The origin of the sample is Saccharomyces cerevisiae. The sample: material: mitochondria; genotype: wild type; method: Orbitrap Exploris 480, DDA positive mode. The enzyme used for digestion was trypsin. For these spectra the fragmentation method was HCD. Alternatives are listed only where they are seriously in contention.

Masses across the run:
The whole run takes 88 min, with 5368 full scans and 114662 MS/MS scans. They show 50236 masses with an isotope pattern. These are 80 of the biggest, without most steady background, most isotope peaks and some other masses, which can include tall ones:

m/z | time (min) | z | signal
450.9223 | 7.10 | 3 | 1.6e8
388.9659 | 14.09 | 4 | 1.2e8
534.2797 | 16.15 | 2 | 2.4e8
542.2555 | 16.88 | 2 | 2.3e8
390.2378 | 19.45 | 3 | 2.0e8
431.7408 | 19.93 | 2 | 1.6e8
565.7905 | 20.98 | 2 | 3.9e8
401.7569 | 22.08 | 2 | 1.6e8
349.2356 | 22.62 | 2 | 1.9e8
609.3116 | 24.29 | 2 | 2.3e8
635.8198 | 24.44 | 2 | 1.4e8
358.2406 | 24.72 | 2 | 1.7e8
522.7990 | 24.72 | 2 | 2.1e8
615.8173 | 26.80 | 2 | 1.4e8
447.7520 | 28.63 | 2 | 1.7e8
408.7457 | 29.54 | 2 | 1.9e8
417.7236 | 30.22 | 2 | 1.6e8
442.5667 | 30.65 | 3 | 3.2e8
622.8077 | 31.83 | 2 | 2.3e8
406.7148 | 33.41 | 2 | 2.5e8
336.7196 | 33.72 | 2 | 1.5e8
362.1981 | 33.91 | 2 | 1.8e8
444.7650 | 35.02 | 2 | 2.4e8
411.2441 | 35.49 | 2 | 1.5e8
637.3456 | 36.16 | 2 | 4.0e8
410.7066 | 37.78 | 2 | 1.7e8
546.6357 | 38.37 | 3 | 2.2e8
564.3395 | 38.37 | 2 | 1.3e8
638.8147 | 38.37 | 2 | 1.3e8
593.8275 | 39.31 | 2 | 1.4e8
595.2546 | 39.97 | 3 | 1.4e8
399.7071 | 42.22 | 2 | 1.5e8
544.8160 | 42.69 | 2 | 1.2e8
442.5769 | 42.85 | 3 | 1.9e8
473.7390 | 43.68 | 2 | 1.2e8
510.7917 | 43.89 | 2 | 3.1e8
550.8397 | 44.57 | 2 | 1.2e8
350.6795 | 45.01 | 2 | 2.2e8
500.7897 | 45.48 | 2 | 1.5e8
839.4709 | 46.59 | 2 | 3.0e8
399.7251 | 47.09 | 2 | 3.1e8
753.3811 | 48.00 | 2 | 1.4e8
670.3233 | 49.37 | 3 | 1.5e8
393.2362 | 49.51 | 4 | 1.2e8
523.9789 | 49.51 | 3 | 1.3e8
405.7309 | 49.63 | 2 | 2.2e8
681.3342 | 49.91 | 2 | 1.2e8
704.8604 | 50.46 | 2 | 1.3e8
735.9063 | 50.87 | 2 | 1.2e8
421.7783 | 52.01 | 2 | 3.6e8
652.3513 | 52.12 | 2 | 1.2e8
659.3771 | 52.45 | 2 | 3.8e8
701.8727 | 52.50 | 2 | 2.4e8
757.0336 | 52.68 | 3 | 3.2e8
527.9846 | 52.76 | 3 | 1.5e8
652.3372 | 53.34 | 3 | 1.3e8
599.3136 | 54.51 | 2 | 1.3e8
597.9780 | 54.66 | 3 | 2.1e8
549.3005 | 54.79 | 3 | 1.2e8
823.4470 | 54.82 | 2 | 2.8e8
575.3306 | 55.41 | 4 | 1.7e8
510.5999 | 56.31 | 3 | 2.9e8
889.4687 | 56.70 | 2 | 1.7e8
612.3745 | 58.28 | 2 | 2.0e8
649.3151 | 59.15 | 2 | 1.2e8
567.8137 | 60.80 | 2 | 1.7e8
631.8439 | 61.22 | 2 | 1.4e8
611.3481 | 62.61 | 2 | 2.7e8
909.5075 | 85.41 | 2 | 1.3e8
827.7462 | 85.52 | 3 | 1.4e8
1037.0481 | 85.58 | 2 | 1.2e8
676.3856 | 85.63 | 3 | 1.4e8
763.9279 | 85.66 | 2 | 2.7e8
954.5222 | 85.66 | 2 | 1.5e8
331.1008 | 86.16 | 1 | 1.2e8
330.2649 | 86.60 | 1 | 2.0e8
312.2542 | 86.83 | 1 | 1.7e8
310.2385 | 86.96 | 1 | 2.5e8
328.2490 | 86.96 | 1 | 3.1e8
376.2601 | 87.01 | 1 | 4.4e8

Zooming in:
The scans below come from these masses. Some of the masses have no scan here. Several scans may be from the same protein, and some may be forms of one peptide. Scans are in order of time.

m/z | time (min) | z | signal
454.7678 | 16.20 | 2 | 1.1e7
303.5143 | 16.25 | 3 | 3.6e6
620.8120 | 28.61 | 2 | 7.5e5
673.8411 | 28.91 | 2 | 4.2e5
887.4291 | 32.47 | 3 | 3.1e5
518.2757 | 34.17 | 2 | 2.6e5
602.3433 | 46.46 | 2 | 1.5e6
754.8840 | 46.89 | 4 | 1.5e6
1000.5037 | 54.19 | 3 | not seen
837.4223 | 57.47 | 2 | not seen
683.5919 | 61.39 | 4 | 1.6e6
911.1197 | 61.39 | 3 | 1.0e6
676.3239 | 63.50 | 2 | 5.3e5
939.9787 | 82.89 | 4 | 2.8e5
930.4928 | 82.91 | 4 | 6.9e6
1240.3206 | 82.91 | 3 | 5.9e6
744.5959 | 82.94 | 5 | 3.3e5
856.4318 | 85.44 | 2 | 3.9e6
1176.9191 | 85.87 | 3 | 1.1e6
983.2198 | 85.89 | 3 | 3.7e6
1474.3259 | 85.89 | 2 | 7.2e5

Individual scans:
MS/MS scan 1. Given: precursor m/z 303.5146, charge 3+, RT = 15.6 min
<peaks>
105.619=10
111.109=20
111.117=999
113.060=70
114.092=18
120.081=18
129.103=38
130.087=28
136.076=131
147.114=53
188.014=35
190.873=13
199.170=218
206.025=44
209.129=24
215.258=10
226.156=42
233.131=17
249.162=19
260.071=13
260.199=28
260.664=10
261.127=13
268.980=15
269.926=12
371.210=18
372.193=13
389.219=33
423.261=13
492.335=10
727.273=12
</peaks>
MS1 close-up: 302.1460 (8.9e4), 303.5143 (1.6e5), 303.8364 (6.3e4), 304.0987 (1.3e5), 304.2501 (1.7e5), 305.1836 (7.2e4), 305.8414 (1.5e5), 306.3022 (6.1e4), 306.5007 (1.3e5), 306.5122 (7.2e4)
Fragment annotation:
147.114  y1 +K
260.199  y2 +L
423.261  y3 +Y
260.664  y4++ +P
226.156  b2 +KP
389.219  b3 +Y
129.103  y1-H2O
130.087  y1-NH3
209.129  b2-NH3
371.210  b3-H2O
372.193  b3-NH3
136.076  imm Y
Leading candidate: KPYPYLK
Estimated confidence: 99%
Source protein: Acetyl-CoA hydrolase (ACH1, P32316)

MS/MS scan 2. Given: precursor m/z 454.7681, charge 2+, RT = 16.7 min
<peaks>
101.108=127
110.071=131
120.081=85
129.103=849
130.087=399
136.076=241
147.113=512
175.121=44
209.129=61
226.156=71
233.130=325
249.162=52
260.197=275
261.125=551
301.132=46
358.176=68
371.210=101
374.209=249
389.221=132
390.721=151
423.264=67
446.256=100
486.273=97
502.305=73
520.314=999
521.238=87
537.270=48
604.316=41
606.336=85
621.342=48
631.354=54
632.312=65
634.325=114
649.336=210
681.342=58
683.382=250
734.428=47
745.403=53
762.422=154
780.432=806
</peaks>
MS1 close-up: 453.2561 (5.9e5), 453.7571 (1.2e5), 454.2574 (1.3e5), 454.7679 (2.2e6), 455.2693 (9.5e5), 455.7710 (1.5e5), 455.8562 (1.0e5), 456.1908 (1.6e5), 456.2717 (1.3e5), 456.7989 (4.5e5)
The same neutral mass as scan 1, at another charge. Shared peaks include that scan's b2, b3, y1, y2 and y3.
Fragment annotation:
147.113  y1 +K
260.197  y2 +L
423.264  y3 +Y
520.314  y4 +P
683.382  y5 +Y
780.432  y6 +P
390.721  y6++
226.156  b2 +KP
389.221  b3 +Y
486.273  b4 +P
649.336  b5 +Y
762.422  b6 +L
129.103  y1-H2O
130.087  y1-NH3
502.305  y4-H2O
209.129  b2-NH3
371.210  b3-H2O
632.312  b5-NH3
745.403  b6-NH3
101.108  a1
621.342  a5
734.428  a6
446.256  p-NH3++
233.130  internal PY-CO
261.125  internal PY
358.176  internal PYP
374.209  internal PYL
521.238  internal PYPY
537.270  internal YPYL
634.325  internal PYPYL
136.076  imm Y
Leading candidate: KPYPYLK
Estimated confidence: 99%
Source protein: Acetyl-CoA hydrolase (ACH1, P32316)

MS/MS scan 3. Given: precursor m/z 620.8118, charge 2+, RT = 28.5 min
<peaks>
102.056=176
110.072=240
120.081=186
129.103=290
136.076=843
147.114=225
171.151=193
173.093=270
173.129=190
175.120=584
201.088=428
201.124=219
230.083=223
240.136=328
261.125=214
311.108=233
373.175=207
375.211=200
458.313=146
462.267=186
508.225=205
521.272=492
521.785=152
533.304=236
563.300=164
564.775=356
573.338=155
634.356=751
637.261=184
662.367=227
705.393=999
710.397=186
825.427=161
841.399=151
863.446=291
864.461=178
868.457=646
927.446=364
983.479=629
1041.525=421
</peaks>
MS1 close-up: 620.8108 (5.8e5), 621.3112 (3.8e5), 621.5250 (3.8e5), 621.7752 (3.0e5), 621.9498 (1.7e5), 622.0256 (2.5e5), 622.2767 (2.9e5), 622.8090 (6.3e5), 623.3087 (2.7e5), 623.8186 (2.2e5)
Fragment annotation:
175.120  y1 +R
462.267  y4 +TSV
533.304  y5 +A
634.356  y6 +T
705.393  y7 +A
868.457  y8 +Y
983.479  y9 +D
373.175  b4
240.136  b3-H2O
173.093  internal AT
173.129  internal SL-CO
201.124  internal SL
136.076  imm Y
Leading candidate: GSLDYATATSVR
Estimated confidence: 99%
Source protein: Acetyl-CoA hydrolase (ACH1, P32316)

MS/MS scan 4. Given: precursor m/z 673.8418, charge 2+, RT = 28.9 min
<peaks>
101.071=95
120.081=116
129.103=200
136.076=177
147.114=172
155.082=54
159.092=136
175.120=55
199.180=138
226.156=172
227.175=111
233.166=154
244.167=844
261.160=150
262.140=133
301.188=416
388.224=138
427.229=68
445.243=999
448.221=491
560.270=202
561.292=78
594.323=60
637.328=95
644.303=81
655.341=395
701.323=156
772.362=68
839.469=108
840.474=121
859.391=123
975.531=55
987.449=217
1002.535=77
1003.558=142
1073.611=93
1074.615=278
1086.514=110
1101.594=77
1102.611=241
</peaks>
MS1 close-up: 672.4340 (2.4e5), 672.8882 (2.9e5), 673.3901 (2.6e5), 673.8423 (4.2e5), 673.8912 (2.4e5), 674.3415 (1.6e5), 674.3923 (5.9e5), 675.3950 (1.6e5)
Fragment annotation:
175.120  y1 +R
644.303  y5
701.323  y6 +G
772.362  y7 +A
859.391  y8 +S
987.449  y10 +GA
1086.514  y11 +V
261.160  b2 +LF
233.166  a2
120.081  imm F
Leading candidate: LFVGASAGPEENR
Estimated confidence: 99%
Source protein: Acetyl-CoA hydrolase (ACH1, P32316)

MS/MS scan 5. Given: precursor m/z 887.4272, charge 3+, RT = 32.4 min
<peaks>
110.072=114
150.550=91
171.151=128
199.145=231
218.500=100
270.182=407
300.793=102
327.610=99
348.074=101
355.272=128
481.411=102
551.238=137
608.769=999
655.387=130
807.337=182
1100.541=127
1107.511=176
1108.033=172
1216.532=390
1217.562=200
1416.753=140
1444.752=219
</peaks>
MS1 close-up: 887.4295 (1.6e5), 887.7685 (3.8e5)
Fragment annotation:
807.337  y7
1216.532  y11
608.769  y11++
199.145  b2 +VV
270.182  b3 +A
1444.752  b13
551.238  y10-H2O++
171.151  a2
1416.753  a13
Leading candidate: VVAIVESTM[+15.9949]RDQVPPNTPSDDMSR
Estimated confidence: 60%
Source protein: Acetyl-CoA hydrolase (ACH1, P32316), if the peptide is right

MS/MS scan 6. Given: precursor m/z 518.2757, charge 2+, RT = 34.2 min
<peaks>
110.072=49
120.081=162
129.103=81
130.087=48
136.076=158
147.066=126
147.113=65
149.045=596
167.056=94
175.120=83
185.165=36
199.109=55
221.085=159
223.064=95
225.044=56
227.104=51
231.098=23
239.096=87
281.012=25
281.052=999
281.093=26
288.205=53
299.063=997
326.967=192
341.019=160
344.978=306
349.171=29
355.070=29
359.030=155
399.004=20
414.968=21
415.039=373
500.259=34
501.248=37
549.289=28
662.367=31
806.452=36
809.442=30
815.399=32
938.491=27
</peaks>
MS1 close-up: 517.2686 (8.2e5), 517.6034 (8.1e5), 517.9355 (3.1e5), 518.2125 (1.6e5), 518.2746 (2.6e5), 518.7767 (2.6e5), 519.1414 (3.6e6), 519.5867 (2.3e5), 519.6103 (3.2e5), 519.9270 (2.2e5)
Fragment annotation:
147.113  y1 +K
349.171  y3 +SD
549.289  y5 +TV
662.367  y6 +I
809.442  y7 +F
938.491  y8 +E
227.104  b2 +PE
129.103  y1-H2O
130.087  y1-NH3
199.109  a2
120.081  imm F
Leading candidate: PEFITVSDK
Estimated confidence: 90%
Source protein: Acetyl-CoA hydrolase (ACH1, P32316)

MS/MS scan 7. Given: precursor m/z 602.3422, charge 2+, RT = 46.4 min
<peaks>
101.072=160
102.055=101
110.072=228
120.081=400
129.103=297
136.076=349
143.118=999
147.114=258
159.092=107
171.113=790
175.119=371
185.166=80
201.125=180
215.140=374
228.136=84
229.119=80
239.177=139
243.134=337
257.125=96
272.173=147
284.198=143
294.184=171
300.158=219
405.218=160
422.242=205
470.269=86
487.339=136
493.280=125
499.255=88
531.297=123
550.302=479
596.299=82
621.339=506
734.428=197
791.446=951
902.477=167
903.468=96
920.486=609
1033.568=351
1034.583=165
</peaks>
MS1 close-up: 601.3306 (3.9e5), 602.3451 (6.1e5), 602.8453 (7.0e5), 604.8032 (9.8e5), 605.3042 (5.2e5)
Fragment annotation:
147.114  y1 +K
294.184  y2 +F
422.242  y3 +Q
493.280  y4 +A
550.302  y5 +G
621.339  y6 +A
734.428  y7 +L
791.446  y8 +G
920.486  y9 +E
1033.568  y10 +I
171.113  b2 +AV
284.198  b3 +I
470.269  b5 +EG
129.103  y1-H2O
405.218  y3-NH3
902.477  y9-H2O
903.468  y9-NH3
143.118  a2
215.140  internal IE-CO
243.134  internal IE
257.125  internal GAQ
300.158  internal IEG
101.072  imm Q
102.055  imm E
120.081  imm F
Leading candidate: AVIEGLAGAQFK
Estimated confidence: 99%
Source protein: Acetyl-CoA hydrolase (ACH1, P32316)

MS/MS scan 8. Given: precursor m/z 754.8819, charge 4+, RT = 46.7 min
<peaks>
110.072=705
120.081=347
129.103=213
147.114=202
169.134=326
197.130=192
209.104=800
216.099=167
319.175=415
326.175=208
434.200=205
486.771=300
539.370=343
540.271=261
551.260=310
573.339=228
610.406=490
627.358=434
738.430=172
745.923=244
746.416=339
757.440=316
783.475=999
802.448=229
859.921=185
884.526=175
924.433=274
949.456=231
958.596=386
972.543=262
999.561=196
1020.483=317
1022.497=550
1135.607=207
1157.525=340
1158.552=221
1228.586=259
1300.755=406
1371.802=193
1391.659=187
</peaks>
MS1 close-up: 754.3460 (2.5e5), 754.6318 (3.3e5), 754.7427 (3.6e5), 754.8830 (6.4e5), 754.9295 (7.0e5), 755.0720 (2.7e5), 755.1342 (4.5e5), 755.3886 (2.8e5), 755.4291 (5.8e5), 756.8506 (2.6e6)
Fragment annotation:
319.175  y3 +GSR
434.200  y4 +N[+0.9840]
949.456  y9
1020.483  y10 +A
1157.525  y11 +H
1228.586  y12 +A
1391.659  y13 +Y
859.921  y16++ +VDI
924.433  y17++ +E
1022.497  y19++ +PV
539.370  b5
610.406  b6 +A
757.440  b7 +M[+15.9949]
972.543  b9 +NT
486.771  b9++
326.175  internal PVE
540.271  internal PVEVD
110.072  imm H
Leading candidate: RLGVIAM[+15.9949]NTPVEVDIYAHANSTNVN[+0.9840]GSR via the M+1 peak
Estimated confidence: 55%
Source protein: Acetyl-CoA hydrolase (ACH1, P32316), if the peptide is right

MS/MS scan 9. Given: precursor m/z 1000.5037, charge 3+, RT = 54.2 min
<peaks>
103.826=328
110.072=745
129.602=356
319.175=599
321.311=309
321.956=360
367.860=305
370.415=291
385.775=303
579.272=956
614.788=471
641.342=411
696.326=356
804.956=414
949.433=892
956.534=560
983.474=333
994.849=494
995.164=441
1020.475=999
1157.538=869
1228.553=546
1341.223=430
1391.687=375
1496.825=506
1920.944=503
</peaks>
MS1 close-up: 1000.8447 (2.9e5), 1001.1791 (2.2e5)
Fragment annotation:
319.175  y3 +GSR
949.433  y9
1020.475  y10 +A
1157.538  y11 +H
579.272  y11++
1228.553  y12 +A
614.788  y12++
696.326  y13++ +Y
956.534  b9
641.342  b12++ +PVE
804.956  b15++ +VDI
994.849  p-NH3+++
110.072  imm H
Leading candidate: RLGVIAMNTPVEVDIYAHANSTNVN[+0.9840]GSR
Estimated confidence: 85%
Source protein: Acetyl-CoA hydrolase (ACH1, P32316)

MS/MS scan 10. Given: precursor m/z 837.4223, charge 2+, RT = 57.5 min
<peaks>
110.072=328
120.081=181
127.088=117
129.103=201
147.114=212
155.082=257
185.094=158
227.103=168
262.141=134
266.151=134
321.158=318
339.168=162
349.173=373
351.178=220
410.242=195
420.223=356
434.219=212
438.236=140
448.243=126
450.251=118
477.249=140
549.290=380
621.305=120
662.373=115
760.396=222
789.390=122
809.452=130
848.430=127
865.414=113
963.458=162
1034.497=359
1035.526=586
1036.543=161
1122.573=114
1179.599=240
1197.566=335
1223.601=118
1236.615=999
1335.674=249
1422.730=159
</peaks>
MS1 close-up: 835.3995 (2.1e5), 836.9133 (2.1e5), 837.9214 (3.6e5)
Against scan 6, the neutral mass is about 638.29 Da heavier. Shared peaks include scan 6's y1, y3, y5, y6 and y7. Shifted by that mass: that scan's b2 to 865.414 (b10 here).
Fragment annotation:
147.114  y1 +K
262.141  y2 +D
349.173  y3 +S
448.243  y4 +V
549.290  y5 +T
662.373  y6 +I
809.452  y7 +F
1122.573  y10 +SPE
1179.599  y11 +G
1236.615  y12 +G
1335.674  y13 +V
1422.730  y14 +S
760.396  y15++ +P
155.082  b2 +PG
339.168  b4 +PS
438.236  b5 +V
865.414  b10
129.103  y1-H2O
321.158  b4-H2O
420.223  b5-H2O
477.249  b6-H2O
621.305  b8-H2O
127.088  a2
410.242  a5
185.094  internal PS
227.103  internal PE
120.081  imm F
Leading candidate: PGPSVGGSPEFITVSDK
Estimated confidence: 99%
Source protein: Acetyl-CoA hydrolase (ACH1, P32316)

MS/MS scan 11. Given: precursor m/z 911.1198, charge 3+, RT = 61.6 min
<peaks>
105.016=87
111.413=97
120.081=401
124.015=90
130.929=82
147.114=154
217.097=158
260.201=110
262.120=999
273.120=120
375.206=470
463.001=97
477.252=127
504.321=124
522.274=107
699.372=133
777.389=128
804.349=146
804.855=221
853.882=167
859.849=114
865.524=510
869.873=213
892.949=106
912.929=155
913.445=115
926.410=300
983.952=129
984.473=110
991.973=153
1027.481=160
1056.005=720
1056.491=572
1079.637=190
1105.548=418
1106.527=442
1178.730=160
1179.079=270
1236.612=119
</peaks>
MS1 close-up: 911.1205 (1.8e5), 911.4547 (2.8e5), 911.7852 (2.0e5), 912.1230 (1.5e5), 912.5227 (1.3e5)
Fragment annotation:
147.114  y1 +K
260.201  y2 +I
504.321  y4 +MI
912.929  y15++
991.973  y17++ +SA
1027.481  y18++ +A
1056.005  y19++ +G
1105.548  y20++ +V
1179.079  y21++ +F
262.120  b2 +FN
375.206  b3 +L
522.274  b4 +F
120.081  imm F
Leading candidate: FNLFVGASAGPEENRWAEHDMIIK
Estimated confidence: 90%
Source protein: Acetyl-CoA hydrolase (ACH1, P32316)

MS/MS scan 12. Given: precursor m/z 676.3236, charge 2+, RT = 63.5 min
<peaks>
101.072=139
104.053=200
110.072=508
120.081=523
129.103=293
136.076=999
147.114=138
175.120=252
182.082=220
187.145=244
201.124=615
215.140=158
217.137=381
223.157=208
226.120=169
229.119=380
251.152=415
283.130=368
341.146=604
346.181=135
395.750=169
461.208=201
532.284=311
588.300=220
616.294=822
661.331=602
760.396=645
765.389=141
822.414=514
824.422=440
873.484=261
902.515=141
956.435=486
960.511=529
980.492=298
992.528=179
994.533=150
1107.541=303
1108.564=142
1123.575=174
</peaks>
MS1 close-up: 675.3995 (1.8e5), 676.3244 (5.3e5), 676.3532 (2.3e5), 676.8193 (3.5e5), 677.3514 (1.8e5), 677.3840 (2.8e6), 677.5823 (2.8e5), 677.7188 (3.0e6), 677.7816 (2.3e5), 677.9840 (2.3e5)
Fragment annotation:
182.082  y1 +Y
283.130  y2 +T
251.152  b2 +HL
616.294  b5 +SMF
956.435  b8 +PQD
223.157  a2
588.300  a5
341.146  internal PQD
101.072  imm Q
104.053  imm M
110.072  imm H
120.081  imm F
136.076  imm Y
Leading candidate: HLSMFPQDLTY
Estimated confidence: 99%
Source protein: Acetyl-CoA hydrolase (ACH1, P32316)

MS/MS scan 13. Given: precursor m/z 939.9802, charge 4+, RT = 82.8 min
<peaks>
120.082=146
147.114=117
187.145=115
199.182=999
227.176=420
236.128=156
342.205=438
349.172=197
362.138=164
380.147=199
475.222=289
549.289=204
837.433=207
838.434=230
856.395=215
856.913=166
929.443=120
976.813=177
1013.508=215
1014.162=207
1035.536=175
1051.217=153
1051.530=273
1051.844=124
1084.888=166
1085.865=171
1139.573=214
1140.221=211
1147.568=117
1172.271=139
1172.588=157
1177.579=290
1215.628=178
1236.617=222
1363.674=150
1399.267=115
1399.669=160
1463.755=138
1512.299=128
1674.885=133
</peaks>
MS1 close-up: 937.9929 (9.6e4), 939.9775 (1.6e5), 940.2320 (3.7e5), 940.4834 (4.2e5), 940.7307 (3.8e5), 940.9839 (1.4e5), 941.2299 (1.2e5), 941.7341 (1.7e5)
Fragment annotation:
147.114  y1 +K
349.172  y3 +SD
549.289  y5 +TV
1035.536  y9
1236.617  y12 +GGS
837.433  y17++
1013.508  y30+++
1051.217  y31+++ +I
1084.888  y32+++ +T
1177.579  y34+++ +DY
227.176  b2 +IL
342.205  b3 +D
199.182  a2
362.138  internal DYT-H2O
380.147  internal DYT
120.082  imm F
Leading candidate: ILDYTIIEATAIKEDGSIVPGPSVGGSPEFITVSDK, carrying a calcium ion in place of two protons (+37.947 Da) at an undetermined site
Estimated confidence: 40%
Source protein: Acetyl-CoA hydrolase (ACH1, P32316), if the peptide is right

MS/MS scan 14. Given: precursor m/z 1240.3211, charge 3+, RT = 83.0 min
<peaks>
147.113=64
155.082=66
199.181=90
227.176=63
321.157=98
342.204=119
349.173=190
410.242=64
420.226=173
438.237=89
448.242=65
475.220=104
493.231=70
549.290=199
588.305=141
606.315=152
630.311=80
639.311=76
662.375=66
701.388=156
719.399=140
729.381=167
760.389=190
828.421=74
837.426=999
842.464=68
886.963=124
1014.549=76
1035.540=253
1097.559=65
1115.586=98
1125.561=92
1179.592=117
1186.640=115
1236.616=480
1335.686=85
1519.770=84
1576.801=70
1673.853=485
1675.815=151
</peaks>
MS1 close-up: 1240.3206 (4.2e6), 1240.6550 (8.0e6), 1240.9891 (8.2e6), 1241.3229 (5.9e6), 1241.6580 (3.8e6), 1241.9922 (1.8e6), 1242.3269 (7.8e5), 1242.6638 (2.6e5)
Against scan 10, this peptide measures about 2045.11 Da heavier. Shared peaks include scan 10's y3, y4, y5, y6, y11, y12, y13 and y15++.
Fragment annotation:
147.113  y1 +K
349.173  y3 +SD
448.242  y4 +V
549.290  y5 +T
662.375  y6 +I
1035.540  y9 +PEF
1179.592  y11 +GS
1236.616  y12 +G
1335.686  y13 +V
1519.770  y15 +PS
760.389  y15++
1576.801  y16 +G
1673.853  y17 +P
837.426  y17++
886.963  y18++ +V
227.176  b2 +IL
342.204  b3 +D
606.315  b5 +YT
719.399  b6 +I
828.421  y17-H2O++
588.305  b5-H2O
701.388  b6-H2O
1014.549  b9-H2O
1186.640  b11-H2O
199.181  a2
155.082  internal PG
438.237  internal PGPSV
493.231  internal LDYT
Leading candidate: ILDYTIIEATAIKEDGSIVPGPSVGGSPEFITVSDK
Estimated confidence: 90%
Source protein: Acetyl-CoA hydrolase (ACH1, P32316)

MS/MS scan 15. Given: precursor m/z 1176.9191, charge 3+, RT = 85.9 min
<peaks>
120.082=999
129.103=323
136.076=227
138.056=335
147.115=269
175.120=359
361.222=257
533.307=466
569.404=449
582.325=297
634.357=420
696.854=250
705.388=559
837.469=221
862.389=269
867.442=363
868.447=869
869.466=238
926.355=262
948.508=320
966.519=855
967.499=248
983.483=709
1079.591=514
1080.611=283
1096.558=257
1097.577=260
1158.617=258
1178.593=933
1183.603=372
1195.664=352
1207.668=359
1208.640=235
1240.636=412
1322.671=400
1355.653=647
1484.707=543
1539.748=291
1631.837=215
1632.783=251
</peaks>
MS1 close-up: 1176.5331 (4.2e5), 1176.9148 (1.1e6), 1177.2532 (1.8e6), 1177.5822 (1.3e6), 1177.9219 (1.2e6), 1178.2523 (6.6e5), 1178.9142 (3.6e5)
Relative to scan 3, this peptide measures about 2288.13 Da heavier. Recurring here: that scan's y1, y5, y6, y7, y8 and y9.
Fragment annotation:
175.120  y1 +R
361.222  y3 +SV
533.307  y5 +AT
634.357  y6 +T
705.388  y7 +A
868.447  y8 +Y
983.483  y9 +D
1096.558  y10 +L
1183.603  y11 +S
1240.636  y12 +G
1355.653  y13 +N[+0.9840]
1484.707  y14 +E
1539.748  y27++
867.442  b7
966.519  b8 +V
1079.591  b9 +L
1207.668  b10 +Q
1322.671  b11 +D
948.508  b8-H2O
696.854  b12-NH3++
120.082  imm F
136.076  imm Y
Leading candidate: HLTVWTEVLQDSFLDLFEN[+0.9840]GSLDYATATSVR
Estimated confidence: 98%
Source protein: Acetyl-CoA hydrolase (ACH1, P32316)

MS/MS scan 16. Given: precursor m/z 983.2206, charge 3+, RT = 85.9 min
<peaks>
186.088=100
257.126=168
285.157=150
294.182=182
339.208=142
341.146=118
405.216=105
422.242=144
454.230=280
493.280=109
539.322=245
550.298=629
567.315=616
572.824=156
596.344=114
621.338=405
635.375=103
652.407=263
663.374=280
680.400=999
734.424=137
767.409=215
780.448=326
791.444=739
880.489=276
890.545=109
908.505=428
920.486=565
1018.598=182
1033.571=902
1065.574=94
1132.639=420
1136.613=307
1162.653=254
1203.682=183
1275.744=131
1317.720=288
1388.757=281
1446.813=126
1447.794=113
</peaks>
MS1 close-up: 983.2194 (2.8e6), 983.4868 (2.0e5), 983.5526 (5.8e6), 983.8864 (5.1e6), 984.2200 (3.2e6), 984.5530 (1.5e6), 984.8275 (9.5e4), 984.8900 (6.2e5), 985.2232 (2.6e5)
Against scan 7, the neutral mass is about 1743.97 Da heavier. The peaks in common include scan 7's y3, y4, y5, y6, y7, y8, y9 and y10.
Fragment annotation:
294.182  y2 +FK
422.242  y3 +Q
493.280  y4 +A
550.298  y5 +G
621.338  y6 +A
734.424  y7 +L
791.444  y8 +G
920.486  y9 +E
1033.571  y10 +I
1132.639  y11 +V
1203.682  y12 +A
1317.720  y13 +N
1388.757  y14 +A
454.230  b4
567.315  b5 +L
680.400  b6 +L
890.545  b8 +PL
1018.598  b9 +Q
1162.653  b11 +SG
1275.744  b12 +I
1446.813  b14 +GN
405.216  y3-NH3
663.374  b6-NH3
539.322  a5
652.407  a6
186.088  internal AN
257.126  internal ANA
285.157  internal IGN
341.146  internal PEN
596.344  internal PLQSGI
Leading candidate: LPENLLPLQSGIGNIANAVIEGLAGAQFK
Estimated confidence: 99%
Source protein: Acetyl-CoA hydrolase (ACH1, P32316)

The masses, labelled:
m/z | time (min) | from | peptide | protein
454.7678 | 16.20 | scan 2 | KPYPYLK | ACH1
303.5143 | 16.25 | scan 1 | KPYPYLK | ACH1
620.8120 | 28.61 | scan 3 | GSLDYATATSVR | ACH1
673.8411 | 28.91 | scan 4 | LFVGASAGPEENR | ACH1
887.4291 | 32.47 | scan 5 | VVAIVESTM[+15.9949]RDQVPPNTPSDDMSR (uncertain) | ACH1, if the peptide is right
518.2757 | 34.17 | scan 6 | PEFITVSDK | ACH1
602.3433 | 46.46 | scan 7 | AVIEGLAGAQFK | ACH1
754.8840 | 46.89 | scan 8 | RLGVIAM[+15.9949]NTPVEVDIYAHANSTNVN[+0.9840]GSR via the M+1 peak (uncertain) | ACH1, if the peptide is right
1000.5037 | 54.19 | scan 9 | RLGVIAMNTPVEVDIYAHANSTNVN[+0.9840]GSR | ACH1
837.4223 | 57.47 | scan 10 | PGPSVGGSPEFITVSDK | ACH1
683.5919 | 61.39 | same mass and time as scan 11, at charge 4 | FNLFVGASAGPEENRWAEHDMIIK | ACH1
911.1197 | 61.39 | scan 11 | FNLFVGASAGPEENRWAEHDMIIK | ACH1
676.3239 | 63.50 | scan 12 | HLSMFPQDLTY | ACH1
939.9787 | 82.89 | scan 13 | ILDYTIIEATAIKEDGSIVPGPSVGGSPEFITVSDK with a calcium ion in place of two protons (+37.947 Da); the site is not settled (only a guess) | ACH1, if the peptide is right
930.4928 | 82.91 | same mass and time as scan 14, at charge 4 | ILDYTIIEATAIKEDGSIVPGPSVGGSPEFITVSDK | ACH1
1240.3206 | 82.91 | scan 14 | ILDYTIIEATAIKEDGSIVPGPSVGGSPEFITVSDK | ACH1
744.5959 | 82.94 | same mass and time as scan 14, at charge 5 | ILDYTIIEATAIKEDGSIVPGPSVGGSPEFITVSDK | ACH1
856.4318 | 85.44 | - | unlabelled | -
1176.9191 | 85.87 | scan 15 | HLTVWTEVLQDSFLDLFEN[+0.9840]GSLDYATATSVR | ACH1
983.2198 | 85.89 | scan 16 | LPENLLPLQSGIGNIANAVIEGLAGAQFK | ACH1
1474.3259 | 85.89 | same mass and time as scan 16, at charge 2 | LPENLLPLQSGIGNIANAVIEGLAGAQFK | ACH1

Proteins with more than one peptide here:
- Scans 1, 2, 3, 4, 6, 7, 9, 10, 11, 12, 14, 15 and 16: 12 peptides of Acetyl-CoA hydrolase (ACH1, P32316). These scans cover residues 69-92, 117-127, 139-174, 202-208, 267-326 and 362-389 of its 526 residues. Scans 5, 8 and 13 may belong here too.